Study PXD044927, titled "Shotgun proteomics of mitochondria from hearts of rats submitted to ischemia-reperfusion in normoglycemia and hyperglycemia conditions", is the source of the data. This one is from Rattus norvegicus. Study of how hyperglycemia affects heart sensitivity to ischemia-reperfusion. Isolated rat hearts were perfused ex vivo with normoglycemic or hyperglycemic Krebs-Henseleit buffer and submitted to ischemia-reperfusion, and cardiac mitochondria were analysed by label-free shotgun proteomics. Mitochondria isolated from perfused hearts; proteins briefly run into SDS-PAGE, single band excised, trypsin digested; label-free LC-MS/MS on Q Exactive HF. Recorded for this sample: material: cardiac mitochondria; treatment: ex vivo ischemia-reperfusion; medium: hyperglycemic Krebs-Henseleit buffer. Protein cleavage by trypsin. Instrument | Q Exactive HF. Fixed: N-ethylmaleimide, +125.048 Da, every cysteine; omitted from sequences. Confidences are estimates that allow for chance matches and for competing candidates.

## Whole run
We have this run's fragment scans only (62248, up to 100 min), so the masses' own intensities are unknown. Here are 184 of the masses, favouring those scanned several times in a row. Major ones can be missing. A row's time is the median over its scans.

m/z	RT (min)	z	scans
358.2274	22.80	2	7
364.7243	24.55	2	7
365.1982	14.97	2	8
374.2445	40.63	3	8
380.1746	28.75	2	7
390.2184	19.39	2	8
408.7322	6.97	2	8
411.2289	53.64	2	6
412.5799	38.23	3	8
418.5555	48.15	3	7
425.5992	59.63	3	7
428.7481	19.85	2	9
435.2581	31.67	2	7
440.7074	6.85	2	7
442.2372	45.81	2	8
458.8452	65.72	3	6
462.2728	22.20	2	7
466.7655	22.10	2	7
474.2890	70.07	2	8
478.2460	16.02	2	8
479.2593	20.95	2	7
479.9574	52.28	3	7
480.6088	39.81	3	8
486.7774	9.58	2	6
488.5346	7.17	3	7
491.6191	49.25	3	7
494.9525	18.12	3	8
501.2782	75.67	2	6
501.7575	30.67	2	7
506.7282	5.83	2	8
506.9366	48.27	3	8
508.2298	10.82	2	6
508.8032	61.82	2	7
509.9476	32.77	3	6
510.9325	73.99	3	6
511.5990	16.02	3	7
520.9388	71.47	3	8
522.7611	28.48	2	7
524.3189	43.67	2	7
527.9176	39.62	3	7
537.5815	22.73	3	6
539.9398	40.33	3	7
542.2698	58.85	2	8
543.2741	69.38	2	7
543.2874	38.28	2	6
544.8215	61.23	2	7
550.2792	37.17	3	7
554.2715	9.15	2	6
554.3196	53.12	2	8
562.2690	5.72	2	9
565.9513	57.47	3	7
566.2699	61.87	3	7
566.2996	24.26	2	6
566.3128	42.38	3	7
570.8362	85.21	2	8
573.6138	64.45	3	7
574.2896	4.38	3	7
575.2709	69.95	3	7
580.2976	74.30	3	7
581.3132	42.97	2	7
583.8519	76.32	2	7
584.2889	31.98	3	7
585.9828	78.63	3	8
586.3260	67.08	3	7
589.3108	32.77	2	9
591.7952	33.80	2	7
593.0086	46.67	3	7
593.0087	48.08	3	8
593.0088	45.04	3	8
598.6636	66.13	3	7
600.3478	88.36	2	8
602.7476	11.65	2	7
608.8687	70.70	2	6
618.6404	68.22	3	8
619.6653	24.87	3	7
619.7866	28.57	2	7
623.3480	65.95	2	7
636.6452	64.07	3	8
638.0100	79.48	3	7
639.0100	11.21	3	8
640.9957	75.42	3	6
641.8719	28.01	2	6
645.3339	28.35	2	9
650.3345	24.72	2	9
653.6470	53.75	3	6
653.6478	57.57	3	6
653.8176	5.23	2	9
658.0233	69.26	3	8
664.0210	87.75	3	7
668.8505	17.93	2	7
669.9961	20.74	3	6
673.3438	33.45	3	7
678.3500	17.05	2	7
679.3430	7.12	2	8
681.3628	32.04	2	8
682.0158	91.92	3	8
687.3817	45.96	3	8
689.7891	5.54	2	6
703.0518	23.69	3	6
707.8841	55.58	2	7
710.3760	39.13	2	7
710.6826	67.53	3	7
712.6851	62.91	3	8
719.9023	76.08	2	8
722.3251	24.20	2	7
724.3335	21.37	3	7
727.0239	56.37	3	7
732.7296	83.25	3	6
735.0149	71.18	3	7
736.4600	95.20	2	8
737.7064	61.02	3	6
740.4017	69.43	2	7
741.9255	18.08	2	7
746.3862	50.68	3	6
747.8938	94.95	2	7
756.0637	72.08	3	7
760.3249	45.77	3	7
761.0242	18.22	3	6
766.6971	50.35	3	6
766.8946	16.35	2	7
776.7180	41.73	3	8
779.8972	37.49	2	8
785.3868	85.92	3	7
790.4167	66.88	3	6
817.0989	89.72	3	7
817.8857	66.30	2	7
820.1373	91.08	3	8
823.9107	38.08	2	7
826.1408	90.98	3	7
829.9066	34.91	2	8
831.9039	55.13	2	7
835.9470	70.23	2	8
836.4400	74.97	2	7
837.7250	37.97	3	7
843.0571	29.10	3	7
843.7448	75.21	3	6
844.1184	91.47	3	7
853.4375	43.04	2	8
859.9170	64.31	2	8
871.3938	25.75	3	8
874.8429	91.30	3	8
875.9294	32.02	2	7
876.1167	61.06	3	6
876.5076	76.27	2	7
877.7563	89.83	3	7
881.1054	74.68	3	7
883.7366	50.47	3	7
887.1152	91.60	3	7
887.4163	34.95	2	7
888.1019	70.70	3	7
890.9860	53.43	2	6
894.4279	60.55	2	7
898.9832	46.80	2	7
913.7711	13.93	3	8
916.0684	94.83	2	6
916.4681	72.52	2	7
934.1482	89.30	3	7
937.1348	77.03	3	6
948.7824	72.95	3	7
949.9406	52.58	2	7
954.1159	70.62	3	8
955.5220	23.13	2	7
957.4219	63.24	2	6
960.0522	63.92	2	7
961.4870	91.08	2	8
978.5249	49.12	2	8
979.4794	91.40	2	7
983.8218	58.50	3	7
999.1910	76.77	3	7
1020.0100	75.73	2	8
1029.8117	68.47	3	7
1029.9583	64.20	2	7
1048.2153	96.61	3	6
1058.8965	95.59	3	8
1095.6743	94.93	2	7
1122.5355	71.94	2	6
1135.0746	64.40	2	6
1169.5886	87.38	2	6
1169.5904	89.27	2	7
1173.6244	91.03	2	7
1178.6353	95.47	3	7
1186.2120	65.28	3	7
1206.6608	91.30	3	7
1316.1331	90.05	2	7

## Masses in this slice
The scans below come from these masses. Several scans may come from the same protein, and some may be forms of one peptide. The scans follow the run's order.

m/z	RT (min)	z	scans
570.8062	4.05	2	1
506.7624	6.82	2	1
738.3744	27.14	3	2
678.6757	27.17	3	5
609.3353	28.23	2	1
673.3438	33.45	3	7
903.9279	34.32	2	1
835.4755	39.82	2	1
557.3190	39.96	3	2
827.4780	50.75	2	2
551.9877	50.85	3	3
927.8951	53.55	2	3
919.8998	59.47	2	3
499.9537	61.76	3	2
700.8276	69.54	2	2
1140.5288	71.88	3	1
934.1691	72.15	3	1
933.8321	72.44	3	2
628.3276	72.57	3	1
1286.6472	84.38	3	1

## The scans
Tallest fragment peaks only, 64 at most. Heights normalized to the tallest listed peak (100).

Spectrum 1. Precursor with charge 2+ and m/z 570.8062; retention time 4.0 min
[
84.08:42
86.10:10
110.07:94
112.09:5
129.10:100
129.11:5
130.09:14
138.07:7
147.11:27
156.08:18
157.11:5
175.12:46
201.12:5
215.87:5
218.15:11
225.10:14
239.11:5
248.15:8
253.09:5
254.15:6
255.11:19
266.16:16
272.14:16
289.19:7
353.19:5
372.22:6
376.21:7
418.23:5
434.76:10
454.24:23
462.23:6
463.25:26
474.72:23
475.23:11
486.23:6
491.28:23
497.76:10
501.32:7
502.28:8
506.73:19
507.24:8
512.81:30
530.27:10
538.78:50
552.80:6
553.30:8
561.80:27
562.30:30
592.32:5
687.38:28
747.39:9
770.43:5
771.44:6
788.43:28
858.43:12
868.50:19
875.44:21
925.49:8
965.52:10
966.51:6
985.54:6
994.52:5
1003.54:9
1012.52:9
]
Annotated peaks:
129.10 → y1-H2O
110.07 → imm(H)
84.08 → imm(K-NH3)
562.30 → p-H2O 2+ 13C
147.11 → y1
561.80 → p-H2O 2+
463.25 → b4-H2O
875.44 → y8
266.16 → b2
130.09 → y1-NH3
858.43 → y8-NH3
218.15 → y2
86.10 → imm(L/I)
497.76 → b9 2+
1003.54 → y9
747.39 → y7
502.28 → y9 2+
248.15 → b2-H2O
376.21 → b3-H2O
289.19 → y3
462.23 → b8 2+
985.54 → y9-H2O
418.23 → y4
201.12 → y2-NH3
353.19 → b6-H2O 2+
Proposed sequence: HKQSLEEAAK
Posterior probability: 0.90
Likely also present: KSHTGEAIAAR/2 at m/z 570.81, with y1 175.12, b4 454.24, y5 501.32, y7 687.38, y8 788.43, y9 925.49, y10 1012.52

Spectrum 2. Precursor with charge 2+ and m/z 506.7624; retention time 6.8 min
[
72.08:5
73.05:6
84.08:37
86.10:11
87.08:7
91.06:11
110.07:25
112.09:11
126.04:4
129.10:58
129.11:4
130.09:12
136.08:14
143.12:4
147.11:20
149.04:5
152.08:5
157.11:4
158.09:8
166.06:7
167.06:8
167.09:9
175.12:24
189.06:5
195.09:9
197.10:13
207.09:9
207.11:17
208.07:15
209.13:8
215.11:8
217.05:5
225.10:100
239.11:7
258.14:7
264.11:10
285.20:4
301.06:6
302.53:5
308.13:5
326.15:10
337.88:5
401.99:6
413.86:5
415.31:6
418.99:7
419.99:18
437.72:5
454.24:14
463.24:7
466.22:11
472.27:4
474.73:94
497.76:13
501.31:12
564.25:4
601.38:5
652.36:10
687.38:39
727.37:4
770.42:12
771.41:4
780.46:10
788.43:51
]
Annotated peaks:
225.10 → b2
788.43 → y8
687.38 → y7
110.07 → imm(H)
175.12 → y1
454.24 → y9-H2O 2+
497.76 → p-H2O 2+
197.10 → a2
770.42 → y8-H2O
501.31 → y5
86.10 → imm(L/I)
112.09 → imm(R-NH3)
326.15 → b3
207.09 → b2-H2O
158.09 → y1-NH3
239.11 → internal HT
463.24 → y9 2+
308.13 → b3-H2O
129.11 → imm(R)
157.11 → y1-H2O
Proposed sequence: SHTGEAIAAR
Posterior probability: 0.99
From: Bcl2-like 13 (Bcl2l13, A0A8I6ABQ2)

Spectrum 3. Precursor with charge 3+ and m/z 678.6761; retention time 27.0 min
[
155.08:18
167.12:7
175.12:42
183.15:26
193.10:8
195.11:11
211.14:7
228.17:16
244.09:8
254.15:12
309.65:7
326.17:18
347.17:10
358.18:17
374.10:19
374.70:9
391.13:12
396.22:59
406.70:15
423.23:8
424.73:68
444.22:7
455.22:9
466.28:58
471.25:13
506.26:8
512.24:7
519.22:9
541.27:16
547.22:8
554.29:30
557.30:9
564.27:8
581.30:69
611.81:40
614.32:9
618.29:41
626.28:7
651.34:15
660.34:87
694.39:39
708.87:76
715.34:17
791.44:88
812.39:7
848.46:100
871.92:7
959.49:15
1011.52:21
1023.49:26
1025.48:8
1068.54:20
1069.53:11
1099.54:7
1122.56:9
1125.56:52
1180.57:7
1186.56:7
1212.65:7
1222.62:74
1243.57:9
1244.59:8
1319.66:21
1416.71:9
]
Annotated peaks:
848.46 → y7
791.44 → y6
660.34 → y12 2+
708.87 → y13 2+
1222.62 → y11
581.30 → y4
424.73 → y7 2+
396.22 → y6 2+
466.28 → y3
1125.56 → y10
175.12 → y1
618.29 → b5
611.81 → y11 2+
694.39 → y5
554.29 → b5-CH4SO
1023.49 → b10
1011.52 → y8
1319.66 → y12
1068.54 → y9
155.08 → internal PG
358.18 → b6 2+
715.34 → b6
228.17 → b2
651.34 → y12-H2O 2+
959.49 → b10-CH4SO
406.70 → b7 2+
471.25 → b4
391.13 → internal QDM(+15.99)
195.11 → internal PP
1122.56 → b11-CH4SO
1243.57 → b12
1416.71 → y13
519.22 → internal KQDM(+15.99)
455.22 → b8 2+
564.27 → y4-NH3
506.26 → y8 2+
244.09 → internal QD
309.65 → b5 2+
211.14 → b2-NH3
812.39 → b7
1186.56 → b11
167.12 → internal PP-CO
512.24 → b10 2+
Proposed sequence: VKQDM(+15.99)PPPGGYGPIDYKR
Posterior probability: 0.99
From: NADH dehydrogenase [ubiquinone] 1 alpha subcomplex subunit 13 (Yjefn3, A0ABK0LD16)

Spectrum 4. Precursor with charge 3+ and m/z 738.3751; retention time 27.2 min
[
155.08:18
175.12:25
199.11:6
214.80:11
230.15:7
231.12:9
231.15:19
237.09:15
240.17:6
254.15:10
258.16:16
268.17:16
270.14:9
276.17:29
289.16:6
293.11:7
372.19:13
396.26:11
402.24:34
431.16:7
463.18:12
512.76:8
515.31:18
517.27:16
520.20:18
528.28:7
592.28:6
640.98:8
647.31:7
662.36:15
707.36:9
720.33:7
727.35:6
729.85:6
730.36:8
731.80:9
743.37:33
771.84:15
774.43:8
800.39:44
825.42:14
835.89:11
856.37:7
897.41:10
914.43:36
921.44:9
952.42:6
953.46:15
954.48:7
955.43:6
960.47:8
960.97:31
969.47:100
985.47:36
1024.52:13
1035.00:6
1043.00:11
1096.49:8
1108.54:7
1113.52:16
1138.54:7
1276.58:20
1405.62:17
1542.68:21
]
Annotated peaks:
969.47 → y17 2+
800.39 → y7
914.43 → y8
985.47 → y9
402.24 → y3
743.37 → y6
960.97 → y17-NH3 2+
276.17 → b2
175.12 → y1
1542.68 → y13
1276.58 → y11
155.08 → internal PG
1405.62 → y12
1113.52 → y10
517.27 → y4
268.17 → internal PGI
258.16 → b2-H2O
662.36 → internal PGIKHE
771.84 → y13 2+
372.19 → y6 2+
835.89 → y14 2+
1043.00 → y18 2+
396.26 → internal PGIK
897.41 → y8-NH3
707.36 → b12 2+
1096.49 → y10-NH3
960.47 → y17-H2O 2+
954.48 → b17-NH3 2+
289.16 → y2
727.35 → b13-NH3 2+
Proposed sequence: KFPGIKHEYQANGPEDLNR
Posterior probability: 0.99
From: Destrin (Dstn, Q7M0E3)

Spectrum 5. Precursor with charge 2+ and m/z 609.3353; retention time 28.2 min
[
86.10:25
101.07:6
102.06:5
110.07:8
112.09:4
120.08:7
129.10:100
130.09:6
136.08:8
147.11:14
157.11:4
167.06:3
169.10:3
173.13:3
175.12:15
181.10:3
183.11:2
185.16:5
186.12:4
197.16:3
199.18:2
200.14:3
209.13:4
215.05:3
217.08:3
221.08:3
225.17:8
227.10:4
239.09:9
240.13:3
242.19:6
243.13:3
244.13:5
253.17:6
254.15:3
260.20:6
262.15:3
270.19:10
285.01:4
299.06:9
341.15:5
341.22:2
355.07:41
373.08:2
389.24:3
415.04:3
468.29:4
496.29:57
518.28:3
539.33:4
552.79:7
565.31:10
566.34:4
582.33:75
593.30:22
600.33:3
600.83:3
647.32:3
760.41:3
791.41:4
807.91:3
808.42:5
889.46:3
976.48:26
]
Annotated peaks:
129.10 → y1-H2O
976.48 → y8
86.10 → imm(L/I)
147.11 → y1
552.79 → y9 2+
130.09 → y1-NH3
242.19 → b2
260.20 → y2
102.06 → imm(E)
760.41 → y6
647.32 → y5
518.28 → y4
600.83 → p-H2O 2+ 13C
600.33 → p-H2O 2+
889.46 → y7
389.24 → y3
Proposed sequence: IKSEIEEELK
Posterior probability: 0.99
From: Bcl2-like 13 (Bcl2l13, A0A8I6ABQ2)

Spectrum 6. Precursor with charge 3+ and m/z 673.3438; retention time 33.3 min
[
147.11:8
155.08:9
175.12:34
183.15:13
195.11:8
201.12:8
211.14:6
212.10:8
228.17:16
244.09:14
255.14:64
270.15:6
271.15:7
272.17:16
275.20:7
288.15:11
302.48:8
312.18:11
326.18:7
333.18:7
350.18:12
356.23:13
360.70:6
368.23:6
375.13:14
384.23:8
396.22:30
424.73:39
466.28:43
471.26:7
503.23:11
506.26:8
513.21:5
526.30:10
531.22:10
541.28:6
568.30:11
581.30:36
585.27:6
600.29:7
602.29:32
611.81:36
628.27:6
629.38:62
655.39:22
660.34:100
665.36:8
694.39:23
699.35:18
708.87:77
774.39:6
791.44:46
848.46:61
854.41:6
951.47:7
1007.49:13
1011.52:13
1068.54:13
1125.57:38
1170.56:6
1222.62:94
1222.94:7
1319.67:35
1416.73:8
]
Relative to scan 3, the neutral mass is about 16.00 Da lighter. The peaks in common include that scan's y9, y10, y11, y11 2+, y12, y12 2+, y13 and y13 2+. Moved by the same mass, divided by the ion's charge: scan 3's b5 to 602.29, b6 to 699.35, b6 2+ to 350.18, b10 to 1007.49, b11 to 1170.56.
Annotated peaks:
660.34 → y12 2+
1222.62 → y11
708.87 → y13 2+
848.46 → y7
791.44 → y6
466.28 → y3
424.73 → y7 2+
1125.57 → y10
611.81 → y11 2+
581.30 → y4
1319.67 → y12
175.12 → y1
602.29 → b5
396.22 → y6 2+
694.39 → y5
699.35 → b6
228.17 → b2
244.09 → internal QD
375.13 → internal QDM
1011.52 → y8
1007.49 → b10
1068.54 → y9
356.23 → b3
350.18 → b6 2+
503.23 → internal KQDM
155.08 → internal PG
506.26 → y8 2+
195.11 → internal PP
1416.73 → y13
212.10 → internal PGG
951.47 → y17-NH3 2+
471.26 → b4
585.27 → b5-NH3
1170.56 → b11
211.14 → b2-NH3
Proposed sequence: VKQDMPPPGGYGPIDYKR
Posterior probability: 0.99
From: NADH dehydrogenase [ubiquinone] 1 alpha subcomplex subunit 13 (Yjefn3, A0ABK0LD16)

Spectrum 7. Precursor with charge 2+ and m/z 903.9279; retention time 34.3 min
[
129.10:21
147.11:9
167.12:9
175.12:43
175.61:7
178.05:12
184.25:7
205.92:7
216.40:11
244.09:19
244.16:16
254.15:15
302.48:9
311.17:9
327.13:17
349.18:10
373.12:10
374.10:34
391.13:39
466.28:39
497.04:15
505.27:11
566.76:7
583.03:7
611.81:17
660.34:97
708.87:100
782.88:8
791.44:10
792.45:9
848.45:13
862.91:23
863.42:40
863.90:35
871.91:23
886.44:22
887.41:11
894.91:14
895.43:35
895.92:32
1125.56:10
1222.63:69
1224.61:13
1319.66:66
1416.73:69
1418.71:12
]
Compared with scan 3, the neutral mass is about 227.17 Da lighter. Shared peaks include that scan's y7, y10, y11, y11 2+, y12, y12 2+, y13 and y13 2+. Moved by the same mass: scan 3's b4 to 244.09 (b2 here), b5 to 391.13 (b3 here).
Annotated peaks:
708.87 → y13 2+
660.34 → y12 2+
1222.63 → y11
1416.73 → y13
1319.66 → y12
175.12 → y1
391.13 → b3
466.28 → y3
374.10 → b3-NH3
244.09 → b2
327.13 → b3-CH4SO
611.81 → y11 2+
894.91 → p-H2O 2+
848.45 → y7
1125.56 → y10
349.18 → internal PPPG
373.12 → b3-H2O
791.44 → y6
Proposed sequence: QDM(+15.99)PPPGGYGPIDYKR
Posterior probability: 0.99
From: NADH dehydrogenase [ubiquinone] 1 alpha subcomplex subunit 13 (Yjefn3, A0ABK0LD16)

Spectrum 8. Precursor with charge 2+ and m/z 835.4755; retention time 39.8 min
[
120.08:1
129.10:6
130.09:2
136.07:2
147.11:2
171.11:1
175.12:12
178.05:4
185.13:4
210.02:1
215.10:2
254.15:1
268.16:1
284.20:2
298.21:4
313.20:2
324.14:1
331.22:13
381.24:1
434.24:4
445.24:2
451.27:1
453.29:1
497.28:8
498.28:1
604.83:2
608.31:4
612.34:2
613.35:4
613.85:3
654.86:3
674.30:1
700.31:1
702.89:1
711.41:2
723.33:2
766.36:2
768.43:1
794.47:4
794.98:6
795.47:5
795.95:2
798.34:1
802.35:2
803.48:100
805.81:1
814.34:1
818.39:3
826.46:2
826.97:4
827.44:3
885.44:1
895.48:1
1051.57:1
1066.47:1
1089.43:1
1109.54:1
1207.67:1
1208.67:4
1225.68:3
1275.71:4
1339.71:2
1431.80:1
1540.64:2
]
Annotated peaks:
803.48 → p-CH4SO 2+
331.22 → y2
175.12 → y1
298.21 → b3
185.13 → b2
1208.67 → y10-NH3
826.97 → p-NH3 2+
613.35 → y10 2+
1225.68 → y10
826.46 → p-H2O 2+
604.83 → y10-NH3 2+
445.24 → b4
1339.71 → b12
885.44 → y7-NH3
1207.67 → b11-NH3
Proposed sequence: IALM(+15.99)PLLQAEKDRR
Posterior probability: 0.90
From: NADH dehydrogenase [ubiquinone] 1 alpha subcomplex subunit 13 (Yjefn3, A0ABK0LD16)

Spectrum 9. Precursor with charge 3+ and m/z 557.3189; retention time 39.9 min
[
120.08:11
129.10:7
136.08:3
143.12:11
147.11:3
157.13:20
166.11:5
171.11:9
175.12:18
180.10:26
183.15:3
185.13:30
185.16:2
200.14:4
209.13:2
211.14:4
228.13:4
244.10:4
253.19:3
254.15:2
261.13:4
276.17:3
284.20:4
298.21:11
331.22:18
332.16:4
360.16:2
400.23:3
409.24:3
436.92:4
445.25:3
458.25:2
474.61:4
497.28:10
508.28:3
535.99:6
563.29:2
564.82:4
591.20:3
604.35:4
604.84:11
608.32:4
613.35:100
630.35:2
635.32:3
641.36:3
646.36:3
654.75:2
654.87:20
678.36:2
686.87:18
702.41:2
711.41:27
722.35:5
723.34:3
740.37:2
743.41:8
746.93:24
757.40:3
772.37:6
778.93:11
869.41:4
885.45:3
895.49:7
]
Same neutral mass as scan 8, at another charge and at about the same time. The peaks in common include scan 8's b2, b3, b4, y1, y2 and y10 2+.
Annotated peaks:
613.35 → y10 2+
185.13 → b2
711.41 → y12-CH4SO 2+
746.93 → y13-CH4SO 2+
157.13 → a2
654.87 → y11-CH4SO 2+
175.12 → y1
331.22 → y2
686.87 → y11 2+
604.84 → y10-NH3 2+
778.93 → y13 2+
298.21 → b3
743.41 → y12 2+
535.99 → p-CH4SO 3+
166.11 → y2 2+
332.16 → internal ALM(+15.99)
211.14 → internal PL
261.13 → internal LM(+15.99)
564.82 → y9 2+
183.15 → internal PL-CO
508.28 → y8 2+
445.25 → b4
885.45 → y7-NH3
757.40 → y6-NH3
400.23 → internal KDR
678.36 → y11-NH3 2+
458.25 → y11 3+
Proposed sequence: IALM(+15.99)PLLQAEKDRR
Posterior probability: 0.99
From: NADH dehydrogenase [ubiquinone] 1 alpha subcomplex subunit 13 (Yjefn3, A0ABK0LD16)

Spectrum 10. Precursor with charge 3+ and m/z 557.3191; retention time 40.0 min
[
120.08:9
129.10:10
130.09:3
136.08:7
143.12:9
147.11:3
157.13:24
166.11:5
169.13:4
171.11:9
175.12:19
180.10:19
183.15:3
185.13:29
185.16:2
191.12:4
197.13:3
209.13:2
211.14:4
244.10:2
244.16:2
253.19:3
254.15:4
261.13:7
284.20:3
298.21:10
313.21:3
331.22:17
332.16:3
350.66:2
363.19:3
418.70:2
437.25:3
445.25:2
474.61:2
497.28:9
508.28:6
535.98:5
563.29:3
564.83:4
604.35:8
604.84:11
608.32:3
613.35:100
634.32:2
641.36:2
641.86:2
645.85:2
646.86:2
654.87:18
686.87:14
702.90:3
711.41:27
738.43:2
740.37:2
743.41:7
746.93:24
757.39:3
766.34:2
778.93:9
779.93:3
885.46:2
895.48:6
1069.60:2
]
The same precursor as scan 9 and at about the same time. Recurring here: scan 9's y2, y2 2+, y8 2+, y9 2+, y10 2+, y11 2+, y12 2+ and y13 2+.
Annotated peaks:
613.35 → y10 2+
185.13 → b2
711.41 → y12-CH4SO 2+
157.13 → a2
746.93 → y13-CH4SO 2+
175.12 → y1
654.87 → y11-CH4SO 2+
331.22 → y2
686.87 → y11 2+
604.84 → y10-NH3 2+
298.21 → b3
778.93 → y13 2+
743.41 → y12 2+
261.13 → internal LM(+15.99)
508.28 → y8 2+
535.98 → p-CH4SO 3+
166.11 → y2 2+
211.14 → internal PL
564.83 → y9 2+
313.21 → y2-H2O
757.39 → y6-NH3
183.15 → internal PL-CO
332.16 → internal ALM(+15.99)
445.25 → b4
885.46 → y7-NH3
Proposed sequence: IALM(+15.99)PLLQAEKDRR
Posterior probability: 0.99
From: NADH dehydrogenase [ubiquinone] 1 alpha subcomplex subunit 13 (Yjefn3, A0ABK0LD16)

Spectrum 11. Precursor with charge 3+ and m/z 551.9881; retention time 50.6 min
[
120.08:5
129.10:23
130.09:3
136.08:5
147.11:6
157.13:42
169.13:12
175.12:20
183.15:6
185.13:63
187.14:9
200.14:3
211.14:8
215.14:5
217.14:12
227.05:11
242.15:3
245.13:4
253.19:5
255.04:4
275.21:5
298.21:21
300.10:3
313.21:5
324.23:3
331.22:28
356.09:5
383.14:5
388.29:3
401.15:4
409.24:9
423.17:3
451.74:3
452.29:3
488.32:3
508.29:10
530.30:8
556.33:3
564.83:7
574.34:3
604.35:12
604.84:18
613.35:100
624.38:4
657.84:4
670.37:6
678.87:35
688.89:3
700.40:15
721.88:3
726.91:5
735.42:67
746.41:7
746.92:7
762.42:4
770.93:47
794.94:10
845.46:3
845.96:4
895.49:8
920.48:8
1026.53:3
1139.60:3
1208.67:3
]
Against scan 9, the neutral mass is about 15.99 Da lighter. Shared peaks include that scan's b2, b3, y1, y2, y8 2+, y9 2+ and y10 2+. Shifted by that mass, divided by the ion's charge: scan 9's y11 2+ to 678.87, y12 2+ to 735.42, y13 2+ to 770.93.
Annotated peaks:
613.35 → y10 2+
735.42 → y12 2+
185.13 → b2
770.93 → y13 2+
157.13 → a2
678.87 → y11 2+
331.22 → y2
298.21 → b3
175.12 → y1
604.84 → y10-NH3 2+
217.14 → internal LM-CO
604.35 → y10-H2O 2+
508.29 → y8 2+
211.14 → internal PL
564.83 → y9 2+
183.15 → internal PL-CO
313.21 → y2-H2O
726.91 → y12-NH3 2+
245.13 → internal LM
762.42 → y13-NH3 2+
242.15 → internal LQ
324.23 → internal PLL
574.34 → y4
452.29 → internal PLLQ
556.33 → y4-H2O
1208.67 → y10-NH3
451.74 → y7 2+
Proposed sequence: IALMPLLQAEKDRR
Posterior probability: 0.99
From: NADH dehydrogenase [ubiquinone] 1 alpha subcomplex subunit 13 (Yjefn3, A0ABK0LD16)

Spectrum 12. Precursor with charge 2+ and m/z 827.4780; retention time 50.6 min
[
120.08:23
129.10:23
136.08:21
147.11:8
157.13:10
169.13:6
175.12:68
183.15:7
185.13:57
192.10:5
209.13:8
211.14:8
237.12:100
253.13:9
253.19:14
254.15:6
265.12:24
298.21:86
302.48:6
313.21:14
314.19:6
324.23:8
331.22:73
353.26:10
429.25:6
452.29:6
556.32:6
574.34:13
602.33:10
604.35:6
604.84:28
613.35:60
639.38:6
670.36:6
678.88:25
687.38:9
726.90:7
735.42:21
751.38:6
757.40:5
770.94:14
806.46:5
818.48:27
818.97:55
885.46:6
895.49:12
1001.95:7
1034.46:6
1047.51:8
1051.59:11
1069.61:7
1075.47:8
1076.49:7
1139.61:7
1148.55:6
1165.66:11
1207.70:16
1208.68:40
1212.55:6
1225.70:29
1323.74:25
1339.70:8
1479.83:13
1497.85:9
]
The same neutral mass as scan 11, at another charge and at about the same time. Shared peaks include that scan's b3, y1, y2, y4, y10 2+, y11 2+, y12 2+ and y13 2+.
Annotated peaks:
298.21 → b3
331.22 → y2
175.12 → y1
613.35 → y10 2+
185.13 → b2
818.97 → p-NH3 2+
1225.70 → y10
604.84 → y10-NH3 2+
818.48 → p-H2O 2+
678.88 → y11 2+
1323.74 → b12
735.42 → y12 2+
1207.70 → y10-H2O
313.21 → y2-H2O
770.94 → y13 2+
574.34 → y4
1479.83 → b13
157.13 → a2
1339.70 → y11-NH3
211.14 → internal PL
324.23 → internal PLL
183.15 → internal PL-CO
726.90 → y12-NH3 2+
452.29 → internal PLLQ
429.25 → b4
885.46 → y7-NH3
604.35 → y10-H2O 2+
314.19 → y2-NH3
670.36 → y11-NH3 2+
757.40 → y6-NH3
Proposed sequence: IALMPLLQAEKDRR
Posterior probability: 0.99
From: NADH dehydrogenase [ubiquinone] 1 alpha subcomplex subunit 13 (Yjefn3, A0ABK0LD16)

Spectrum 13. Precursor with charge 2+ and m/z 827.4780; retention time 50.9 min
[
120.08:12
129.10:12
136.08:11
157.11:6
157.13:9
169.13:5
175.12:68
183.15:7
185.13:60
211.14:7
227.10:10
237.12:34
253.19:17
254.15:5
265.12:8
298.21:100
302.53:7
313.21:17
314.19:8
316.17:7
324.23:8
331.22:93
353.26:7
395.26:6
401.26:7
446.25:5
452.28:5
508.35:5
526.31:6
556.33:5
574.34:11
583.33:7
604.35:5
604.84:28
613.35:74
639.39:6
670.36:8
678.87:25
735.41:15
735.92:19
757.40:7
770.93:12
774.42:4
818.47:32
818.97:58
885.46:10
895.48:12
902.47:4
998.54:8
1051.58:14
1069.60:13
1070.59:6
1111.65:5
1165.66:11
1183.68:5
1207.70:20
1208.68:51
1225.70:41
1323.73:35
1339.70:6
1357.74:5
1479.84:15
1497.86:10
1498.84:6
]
Same precursor as scan 12 and at about the same time. Shared peaks include that scan's y1, y2, y4, y10, y10 2+, y11 2+, y12 2+ and y13 2+.
Annotated peaks:
298.21 → b3
331.22 → y2
613.35 → y10 2+
175.12 → y1
185.13 → b2
818.97 → p-NH3 2+
1208.68 → y10-NH3
1225.70 → y10
1323.73 → b12
818.47 → p-H2O 2+
604.84 → y10-NH3 2+
678.87 → y11 2+
1207.70 → y10-H2O
735.92 → y12 2+ 13C
313.21 → y2-H2O
735.41 → y12 2+
1479.84 → b13
770.93 → y13 2+
574.34 → y4
885.46 → y7-NH3
157.13 → a2
998.54 → y8-NH3
314.19 → y2-NH3
670.36 → y11-NH3 2+
324.23 → internal PLL
211.14 → internal PL
183.15 → internal PL-CO
316.17 → internal ALM
526.31 → b5
157.11 → y1-H2O
639.39 → b6
604.35 → y10-H2O 2+
556.33 → y4-H2O
452.28 → internal PLLQ
446.25 → y3
902.47 → y7
774.42 → y6
Proposed sequence: IALMPLLQAEKDRR
Posterior probability: 0.99
From: NADH dehydrogenase [ubiquinone] 1 alpha subcomplex subunit 13 (Yjefn3, A0ABK0LD16)

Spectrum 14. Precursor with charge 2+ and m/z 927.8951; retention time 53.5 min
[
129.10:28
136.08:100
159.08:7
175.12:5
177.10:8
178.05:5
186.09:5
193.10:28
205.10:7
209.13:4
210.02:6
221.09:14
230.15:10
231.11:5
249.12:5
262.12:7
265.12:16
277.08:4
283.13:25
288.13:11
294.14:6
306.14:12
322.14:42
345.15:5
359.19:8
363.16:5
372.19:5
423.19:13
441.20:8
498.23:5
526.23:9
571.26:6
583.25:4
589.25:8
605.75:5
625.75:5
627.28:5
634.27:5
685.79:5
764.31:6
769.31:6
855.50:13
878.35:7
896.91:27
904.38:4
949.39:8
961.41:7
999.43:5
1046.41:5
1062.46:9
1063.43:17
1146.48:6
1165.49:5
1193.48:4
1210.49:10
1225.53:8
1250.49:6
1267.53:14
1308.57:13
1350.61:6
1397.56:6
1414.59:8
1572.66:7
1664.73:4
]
Annotated peaks:
136.08 → imm(Y)
322.14 → y3-H2O
193.10 → internal GY-CO
283.13 → y2
1063.43 → b9
265.12 → y2-H2O
221.09 → internal GY
1267.53 → b11
423.19 → y4-H2O
306.14 → internal GFT
288.13 → internal GFT-H2O
230.15 → b2
1210.49 → b10
359.19 → b3
949.39 → b8
441.20 → y4
1414.59 → b12
177.10 → internal FG-CO
205.10 → internal FG
878.35 → b7
262.12 → internal NF
159.08 → internal TG
1572.66 → b14
1250.49 → b11-NH3
764.31 → b6
1397.56 → b12-NH3
363.16 → internal GFTG
634.27 → b11 2+
627.28 → y6-H2O
231.11 → internal FT-H2O
625.75 → b11-NH3 2+
186.09 → internal NA
605.75 → b10 2+
249.12 → internal FT
1046.41 → b9-NH3
1193.48 → b10-NH3
277.08 → internal EM(+15.99)
Proposed sequence: TKEEM(+15.99)ENANFGFTGYT
Posterior probability: 0.98
From: a variant or close relative of NADH dehydrogenase [ubiquinone] 1 alpha subcomplex subunit 13 (Yjefn3, A0ABK0LD16)

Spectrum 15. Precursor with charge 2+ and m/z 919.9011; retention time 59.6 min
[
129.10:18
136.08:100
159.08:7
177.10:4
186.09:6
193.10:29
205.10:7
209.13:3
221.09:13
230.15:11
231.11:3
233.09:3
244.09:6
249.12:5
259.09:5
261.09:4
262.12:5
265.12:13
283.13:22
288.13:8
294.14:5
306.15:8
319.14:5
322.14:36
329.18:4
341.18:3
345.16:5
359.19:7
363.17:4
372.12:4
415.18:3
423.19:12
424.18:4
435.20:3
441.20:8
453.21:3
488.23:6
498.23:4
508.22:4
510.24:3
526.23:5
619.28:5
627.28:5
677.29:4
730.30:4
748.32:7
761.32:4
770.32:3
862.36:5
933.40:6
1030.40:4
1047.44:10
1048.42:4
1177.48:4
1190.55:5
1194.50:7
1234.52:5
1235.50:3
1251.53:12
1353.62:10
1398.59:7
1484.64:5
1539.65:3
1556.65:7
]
Relative to scan 14, this peptide measures about 15.99 Da lighter. Shared peaks include that scan's b2, b3, y2 and y4. Moved by the same mass: scan 14's b6 to 748.32, b7 to 862.36, b8 to 933.40, b9 to 1047.44, b10 to 1194.50.
Annotated peaks:
136.08 → imm(Y)
322.14 → y3-H2O
193.10 → internal GY-CO
283.13 → y2
221.09 → internal GY
265.12 → y2-H2O
1251.53 → b11
423.19 → y4-H2O
230.15 → b2
1047.44 → b9
306.15 → internal GFT
288.13 → internal GFT-H2O
441.20 → y4
1194.50 → b10
1556.65 → b14
748.32 → b6
359.19 → b3
1398.59 → b12
159.08 → internal TG
205.10 → internal FG
933.40 → b8
186.09 → internal NA
244.09 → internal EN
488.23 → b4
249.12 → internal FT
319.14 → internal NFG
862.36 → b7
1234.52 → b11-NH3
627.28 → y6-H2O
259.09 → internal EE
619.28 → b5
262.12 → internal NF
261.09 → internal EM
730.30 → b6-H2O
177.10 → internal FG-CO
1030.40 → b9-NH3
1177.48 → b10-NH3
363.17 → internal GFTG
453.21 → internal FGFT
1539.65 → b14-NH3
341.18 → b3-H2O
770.32 → b14-NH3 2+
233.09 → internal EM-CO
231.11 → internal FT-H2O
Proposed sequence: TKEEMENANFGFTGYT
Posterior probability: 0.98
From: a variant or close relative of NADH dehydrogenase [ubiquinone] 1 alpha subcomplex subunit 13 (Yjefn3, A0ABK0LD16)

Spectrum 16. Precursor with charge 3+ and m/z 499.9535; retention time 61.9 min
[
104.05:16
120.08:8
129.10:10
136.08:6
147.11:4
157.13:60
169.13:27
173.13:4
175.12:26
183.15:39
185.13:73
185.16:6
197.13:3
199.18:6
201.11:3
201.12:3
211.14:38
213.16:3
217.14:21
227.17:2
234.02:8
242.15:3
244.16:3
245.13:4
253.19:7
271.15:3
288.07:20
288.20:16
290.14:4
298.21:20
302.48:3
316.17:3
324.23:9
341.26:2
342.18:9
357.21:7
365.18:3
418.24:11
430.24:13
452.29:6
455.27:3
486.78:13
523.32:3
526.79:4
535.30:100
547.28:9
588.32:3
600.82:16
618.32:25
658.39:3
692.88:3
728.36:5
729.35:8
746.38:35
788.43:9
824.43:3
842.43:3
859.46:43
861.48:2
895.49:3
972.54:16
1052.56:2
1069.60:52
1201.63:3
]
Against scan 12, the neutral mass is about 156.10 Da lighter. The peaks in common include that scan's b2, b3 and y1. Shifted by that mass, divided by the ion's charge: that scan's y4 to 418.24 (y3 here), y10 to 1069.60 (y9 here), y10 2+ to 535.30 (y9 2+ here), y11 2+ to 600.82 (y10 2+ here), y13 2+ to 692.88 (y12 2+ here).
Annotated peaks:
535.30 → y9 2+
185.13 → b2
157.13 → a2
1069.60 → y9
859.46 → y7
183.15 → internal PL-CO
211.14 → internal PL
746.38 → y6
175.12 → y1
618.32 → y5
217.14 → internal LM-CO
298.21 → b3
600.82 → y10 2+
972.54 → y8
104.05 → imm(M)
486.78 → y8 2+
430.24 → y7 2+
418.24 → y3
342.18 → internal LMP
324.23 → internal PLL
547.28 → y4
729.35 → y6-NH3
199.18 → internal LL-CO
452.29 → internal PLLQ
728.36 → y6-H2O
526.79 → y9-NH3 2+
245.13 → internal LM
290.14 → y2
455.27 → internal LMPL
316.17 → internal ALM
842.43 → y7-NH3
242.15 → internal LQ
365.18 → y6-NH3 2+
523.32 → internal PLLQA
692.88 → y12 2+
227.17 → internal LL
1052.56 → y9-NH3
Proposed sequence: IALMPLLQAEKDR
Posterior probability: 0.99
From: NADH dehydrogenase [ubiquinone] 1 alpha subcomplex subunit 13 (Yjefn3, A0ABK0LD16)

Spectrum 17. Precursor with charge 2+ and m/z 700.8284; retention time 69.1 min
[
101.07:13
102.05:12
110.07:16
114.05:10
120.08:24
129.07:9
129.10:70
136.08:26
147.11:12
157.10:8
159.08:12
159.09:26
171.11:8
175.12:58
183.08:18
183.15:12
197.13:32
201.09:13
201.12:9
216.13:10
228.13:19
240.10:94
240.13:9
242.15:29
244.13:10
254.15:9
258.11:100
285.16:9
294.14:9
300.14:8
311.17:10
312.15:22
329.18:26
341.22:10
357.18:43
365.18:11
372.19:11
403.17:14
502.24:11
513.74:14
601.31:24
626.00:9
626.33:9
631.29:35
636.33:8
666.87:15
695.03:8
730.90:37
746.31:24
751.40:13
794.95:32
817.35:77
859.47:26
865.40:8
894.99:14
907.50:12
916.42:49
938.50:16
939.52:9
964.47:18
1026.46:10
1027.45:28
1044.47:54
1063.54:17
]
Annotated peaks:
258.11 → b3
240.10 → b3-H2O
817.35 → y6
129.10 → internal GV-CO
175.12 → y1
1044.47 → y8
916.42 → y7
357.18 → b4
631.29 → y4
1027.45 → y8-NH3
329.18 → a4
746.31 → y5
228.13 → internal VQ
183.08 → b2-H2O
513.74 → y8-H2O 2+
403.17 → y2
201.09 → b2
101.07 → imm(Q)
102.05 → imm(E)
502.24 → y3
372.19 → internal SGVQ
244.13 → internal SGV
114.05 → b1
1026.46 → y8-H2O
285.16 → internal GVQ
157.10 → internal GV
171.11 → internal VA
Proposed sequence: (+42.01)-ASGVQVADEVCR
Posterior probability: 0.99
From: Destrin (Dstn, Q7M0E3)

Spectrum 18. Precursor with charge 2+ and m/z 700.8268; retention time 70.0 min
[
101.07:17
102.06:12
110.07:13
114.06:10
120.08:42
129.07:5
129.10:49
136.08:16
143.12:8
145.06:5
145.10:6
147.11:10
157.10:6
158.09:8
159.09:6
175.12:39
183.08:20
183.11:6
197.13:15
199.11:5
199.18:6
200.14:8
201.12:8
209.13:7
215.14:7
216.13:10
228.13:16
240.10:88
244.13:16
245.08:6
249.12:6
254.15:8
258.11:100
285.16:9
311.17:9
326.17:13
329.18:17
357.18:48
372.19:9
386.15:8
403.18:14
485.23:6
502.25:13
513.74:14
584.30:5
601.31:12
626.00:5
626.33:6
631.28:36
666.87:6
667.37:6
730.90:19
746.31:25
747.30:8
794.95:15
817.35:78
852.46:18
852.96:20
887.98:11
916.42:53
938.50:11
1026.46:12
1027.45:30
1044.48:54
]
The same precursor as scan 17. Recurring here: that scan's y1, y2, y3, y4, y5, y6, y7 and y8.
Annotated peaks:
258.11 → b3
240.10 → b3-H2O
817.35 → y6
1044.48 → y8
916.42 → y7
129.10 → internal GV-CO
357.18 → b4
175.12 → y1
631.28 → y4
1027.45 → y8-NH3
746.31 → y5
183.08 → b2-H2O
101.07 → imm(Q)
329.18 → a4
244.13 → internal SGV
228.13 → internal VQ
403.18 → y2
513.74 → y8-H2O 2+
502.25 → y3
1026.46 → y8-H2O
102.06 → imm(E)
114.06 → b1
372.19 → internal SGVQ
285.16 → internal GVQ
158.09 → y1-NH3
200.14 → internal VQ-CO
386.15 → y2-NH3
157.10 → internal GV
245.08 → internal DE
584.30 → b6
145.06 → internal SG
Proposed sequence: (+42.01)-ASGVQVADEVCR
Posterior probability: 0.99
From: Destrin (Dstn, Q7M0E3)

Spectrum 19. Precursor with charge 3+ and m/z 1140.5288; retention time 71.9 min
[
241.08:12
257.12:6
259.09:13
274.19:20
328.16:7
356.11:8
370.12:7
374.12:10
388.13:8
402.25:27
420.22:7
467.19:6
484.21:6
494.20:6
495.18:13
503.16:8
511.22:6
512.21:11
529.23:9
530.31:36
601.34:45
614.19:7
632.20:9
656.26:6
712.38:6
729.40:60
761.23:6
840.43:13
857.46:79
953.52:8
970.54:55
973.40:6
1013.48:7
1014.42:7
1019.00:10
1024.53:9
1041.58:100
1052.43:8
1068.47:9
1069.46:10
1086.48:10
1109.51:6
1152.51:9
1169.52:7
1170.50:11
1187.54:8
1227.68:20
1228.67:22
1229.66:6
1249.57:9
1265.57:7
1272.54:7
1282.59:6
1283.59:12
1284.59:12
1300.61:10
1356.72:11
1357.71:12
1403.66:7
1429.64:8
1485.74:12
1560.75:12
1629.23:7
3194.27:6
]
Annotated peaks: -
Proposed sequence: no reliable match

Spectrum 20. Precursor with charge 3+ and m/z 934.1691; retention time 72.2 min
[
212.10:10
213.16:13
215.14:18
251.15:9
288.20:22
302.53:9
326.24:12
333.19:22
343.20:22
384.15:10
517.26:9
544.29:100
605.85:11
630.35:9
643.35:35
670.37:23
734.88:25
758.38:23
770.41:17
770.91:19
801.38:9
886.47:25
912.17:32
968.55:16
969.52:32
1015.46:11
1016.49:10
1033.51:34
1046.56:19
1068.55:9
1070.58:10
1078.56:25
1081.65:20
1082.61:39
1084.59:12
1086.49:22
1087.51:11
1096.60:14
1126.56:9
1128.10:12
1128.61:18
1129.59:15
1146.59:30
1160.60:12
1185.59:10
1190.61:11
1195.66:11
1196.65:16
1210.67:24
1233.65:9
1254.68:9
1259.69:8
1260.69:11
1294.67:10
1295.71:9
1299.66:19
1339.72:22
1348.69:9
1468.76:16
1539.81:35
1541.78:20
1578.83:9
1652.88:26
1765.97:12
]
Annotated peaks:
544.29 → y4
643.35 → y5
1539.81 → b13
1033.51 → y8
1146.59 → y9
1652.88 → b14
886.47 → y7
734.88 → b12 2+
1078.56 → b18 2+
1210.67 → b10
758.38 → y6
670.37 → b11 2+
343.20 → b3
1339.72 → b11
333.19 → y2
1081.65 → b9
770.91 → b13 2+ 13C
1128.61 → y9-H2O
215.14 → b2
770.41 → b13 2+
1468.76 → b12
968.55 → b8
1129.59 → y9-NH3
1765.97 → b15
1128.10 → b19 2+
1260.69 → y10 13C
605.85 → b10 2+
212.10 → internal PN
1016.49 → y8-NH3
517.26 → y8 2+
630.35 → y10 2+
1233.65 → b21 2+
1259.69 → y10
Proposed sequence: TLQILRENLEEEAIIM(+15.99)KDVPNWK isolated at M+2
Posterior probability: 0.99
From: NADH dehydrogenase [ubiquinone] 1 alpha subcomplex subunit 13 (Yjefn3, A0ABK0LD16)

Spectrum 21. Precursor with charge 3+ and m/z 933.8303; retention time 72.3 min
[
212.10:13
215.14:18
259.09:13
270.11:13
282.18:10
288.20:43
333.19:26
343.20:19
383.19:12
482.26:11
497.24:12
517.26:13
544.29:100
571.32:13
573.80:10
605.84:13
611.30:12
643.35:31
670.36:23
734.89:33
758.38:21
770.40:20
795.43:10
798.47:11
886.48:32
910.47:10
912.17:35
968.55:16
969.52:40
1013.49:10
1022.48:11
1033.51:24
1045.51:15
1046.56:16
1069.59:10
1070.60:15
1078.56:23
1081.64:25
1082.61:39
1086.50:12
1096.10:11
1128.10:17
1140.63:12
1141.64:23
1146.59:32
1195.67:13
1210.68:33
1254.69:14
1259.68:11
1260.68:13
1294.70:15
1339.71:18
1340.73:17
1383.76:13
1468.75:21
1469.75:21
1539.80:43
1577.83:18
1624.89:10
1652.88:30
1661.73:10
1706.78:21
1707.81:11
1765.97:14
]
Annotated peaks:
544.29 → y4
1539.80 → b13
969.52 → y8-CH4SO
912.17 → p-CH4SO 3+
734.89 → b12 2+
1210.68 → b10
886.48 → y7
1146.59 → y9
643.35 → y5
1652.88 → b14
333.19 → y2
1081.64 → b9
1033.51 → y8
1078.56 → b18 2+
670.36 → b11 2+
1469.75 → b12 13C
758.38 → y6
1468.75 → b12
770.40 → b13 2+
343.20 → b3
215.14 → b2
1339.71 → b11
1128.10 → b19 2+
968.55 → b8
1765.97 → b15
605.84 → b10 2+
259.09 → internal EE
212.10 → internal PN
1260.68 → y10 13C
517.26 → y8 2+
1259.68 → y10
1624.89 → a14
573.80 → y9 2+
Proposed sequence: TLQILRENLEEEAIIM(+15.99)KDVPNWK isolated at M+1
Posterior probability: 0.99
From: NADH dehydrogenase [ubiquinone] 1 alpha subcomplex subunit 13 (Yjefn3, A0ABK0LD16)

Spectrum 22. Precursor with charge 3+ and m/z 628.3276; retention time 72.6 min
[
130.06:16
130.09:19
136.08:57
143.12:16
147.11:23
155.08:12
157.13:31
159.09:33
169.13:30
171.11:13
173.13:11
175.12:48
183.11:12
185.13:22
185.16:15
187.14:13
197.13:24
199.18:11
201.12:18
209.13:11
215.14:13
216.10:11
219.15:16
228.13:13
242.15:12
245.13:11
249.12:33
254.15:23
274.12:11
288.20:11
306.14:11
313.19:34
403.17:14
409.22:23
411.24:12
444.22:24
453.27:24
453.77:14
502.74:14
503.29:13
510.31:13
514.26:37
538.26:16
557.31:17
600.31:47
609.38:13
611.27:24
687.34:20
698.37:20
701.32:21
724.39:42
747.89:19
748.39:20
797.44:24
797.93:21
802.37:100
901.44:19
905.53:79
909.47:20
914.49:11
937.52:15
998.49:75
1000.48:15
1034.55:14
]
Annotated peaks:
802.37 → y6
998.49 → y8
136.08 → imm(Y)
175.12 → y1
313.19 → b3
157.13 → a2
444.22 → b4
409.22 → y3
185.13 → b2
701.32 → y5
901.44 → y7
557.31 → b5
538.26 → y4
Proposed sequence: ALQMILSQPVTYEAYR
Posterior probability: 0.99
From: Bcl2-like 13 (Bcl2l13, A0A8I6ABQ2)

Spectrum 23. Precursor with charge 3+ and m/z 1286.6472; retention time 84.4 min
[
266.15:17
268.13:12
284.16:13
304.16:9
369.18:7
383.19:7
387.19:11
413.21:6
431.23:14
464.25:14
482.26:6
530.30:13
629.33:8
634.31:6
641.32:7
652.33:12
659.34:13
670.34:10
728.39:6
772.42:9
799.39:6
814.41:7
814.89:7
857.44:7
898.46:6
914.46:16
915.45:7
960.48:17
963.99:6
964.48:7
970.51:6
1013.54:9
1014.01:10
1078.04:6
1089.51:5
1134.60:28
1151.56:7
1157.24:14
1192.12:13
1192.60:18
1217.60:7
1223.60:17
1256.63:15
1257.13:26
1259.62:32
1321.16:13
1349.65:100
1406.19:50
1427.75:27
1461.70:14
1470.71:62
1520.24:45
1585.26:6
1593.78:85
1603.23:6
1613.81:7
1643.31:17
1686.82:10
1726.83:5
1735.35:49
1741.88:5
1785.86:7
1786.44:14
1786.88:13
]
Annotated peaks:
1349.65 → y25 2+
1593.78 → y29 2+
1470.71 → y27 2+
1406.19 → y26 2+
1735.35 → y32 2+
1520.24 → y28 2+
1259.62 → y12
1134.60 → y21 2+
1257.13 → y23 2+ 13C
960.48 → y9
266.15 → internal PSV-H2O
1643.31 → y30 2+
914.46 → y17 2+
1256.63 → y23 2+
431.23 → internal PSVF
1461.70 → y27-H2O 2+
1321.16 → y24 2+
659.34 → internal PSVFVE
284.16 → internal PSV
1192.12 → y22 2+
530.30 → internal PSVFV
652.33 → b7-H2O
268.13 → b3-H2O
387.19 → b4
1686.82 → y31 2+
670.34 → b7
304.16 → y2
1013.54 → y19 2+
629.33 → internal PTPSVF
814.41 → y15 2+
1785.86 → y33 2+
383.19 → internal SPTP
369.18 → b4-H2O
1078.04 → y20 2+
898.46 → b9-H2O
1585.26 → y29-NH3 2+
482.26 → internal PTPSV
799.39 → b8-H2O
963.99 → y18 2+
1089.51 → y10
1726.83 → y32-NH3 2+
Proposed sequence: TSPTPSVFVELGEEDLEVVTVRPDAVEGAAQLSEER isolated at M+2
Posterior probability: 0.99
From: Bcl2-like 13 (Bcl2l13, A0A8I6ABQ2)

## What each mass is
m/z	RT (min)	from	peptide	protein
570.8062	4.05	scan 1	HKQSLEEAAK	-
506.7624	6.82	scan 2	SHTGEAIAAR	Bcl2l13
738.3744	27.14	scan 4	KFPGIKHEYQANGPEDLNR	Dstn
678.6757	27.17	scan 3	VKQDM(+15.99)PPPGGYGPIDYKR	Yjefn3
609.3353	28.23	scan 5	IKSEIEEELK	Bcl2l13
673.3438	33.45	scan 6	VKQDMPPPGGYGPIDYKR	Yjefn3
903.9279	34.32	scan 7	QDM(+15.99)PPPGGYGPIDYKR	Yjefn3
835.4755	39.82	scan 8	IALM(+15.99)PLLQAEKDRR	Yjefn3
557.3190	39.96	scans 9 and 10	IALM(+15.99)PLLQAEKDRR	Yjefn3
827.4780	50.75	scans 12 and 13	IALMPLLQAEKDRR	Yjefn3
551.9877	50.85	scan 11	IALMPLLQAEKDRR	Yjefn3
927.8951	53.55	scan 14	TKEEM(+15.99)ENANFGFTGYT	a variant or close relative of Yjefn3
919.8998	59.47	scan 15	TKEEMENANFGFTGYT	a variant or close relative of Yjefn3
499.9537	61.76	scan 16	IALMPLLQAEKDR	Yjefn3
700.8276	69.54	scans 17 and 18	(+42.01)-ASGVQVADEVCR	Dstn
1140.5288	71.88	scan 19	unassigned	-
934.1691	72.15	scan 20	TLQILRENLEEEAIIM(+15.99)KDVPNWK isolated at M+2	Yjefn3
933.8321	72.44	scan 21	TLQILRENLEEEAIIM(+15.99)KDVPNWK isolated at M+1	Yjefn3
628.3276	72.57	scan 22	ALQMILSQPVTYEAYR	Bcl2l13
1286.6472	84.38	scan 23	TSPTPSVFVELGEEDLEVVTVRPDAVEGAAQLSEER isolated at M+2	Bcl2l13

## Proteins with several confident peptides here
- Scans 2, 5, 22 and 23: 4 peptides of Bcl2-like 13 (Bcl2l13, A0A8I6ABQ2). These scans cover residues 59-68, 122-137, 345-380 and 387-396 of its 444 residues.
- Scans 3, 6, 7, 8, 9, 10, 11, 12, 13, 14, 15, 16, 20 and 21: 6 peptides of NADH dehydrogenase [ubiquinone] 1 alpha subcomplex subunit 13 (Yjefn3, A0ABK0LD16) or of its close relatives.
- Scans 4, 17 and 18: 2 peptides of Destrin (Dstn, Q7M0E3). These scans cover residues 2-13 and 127-145 of its 165 residues.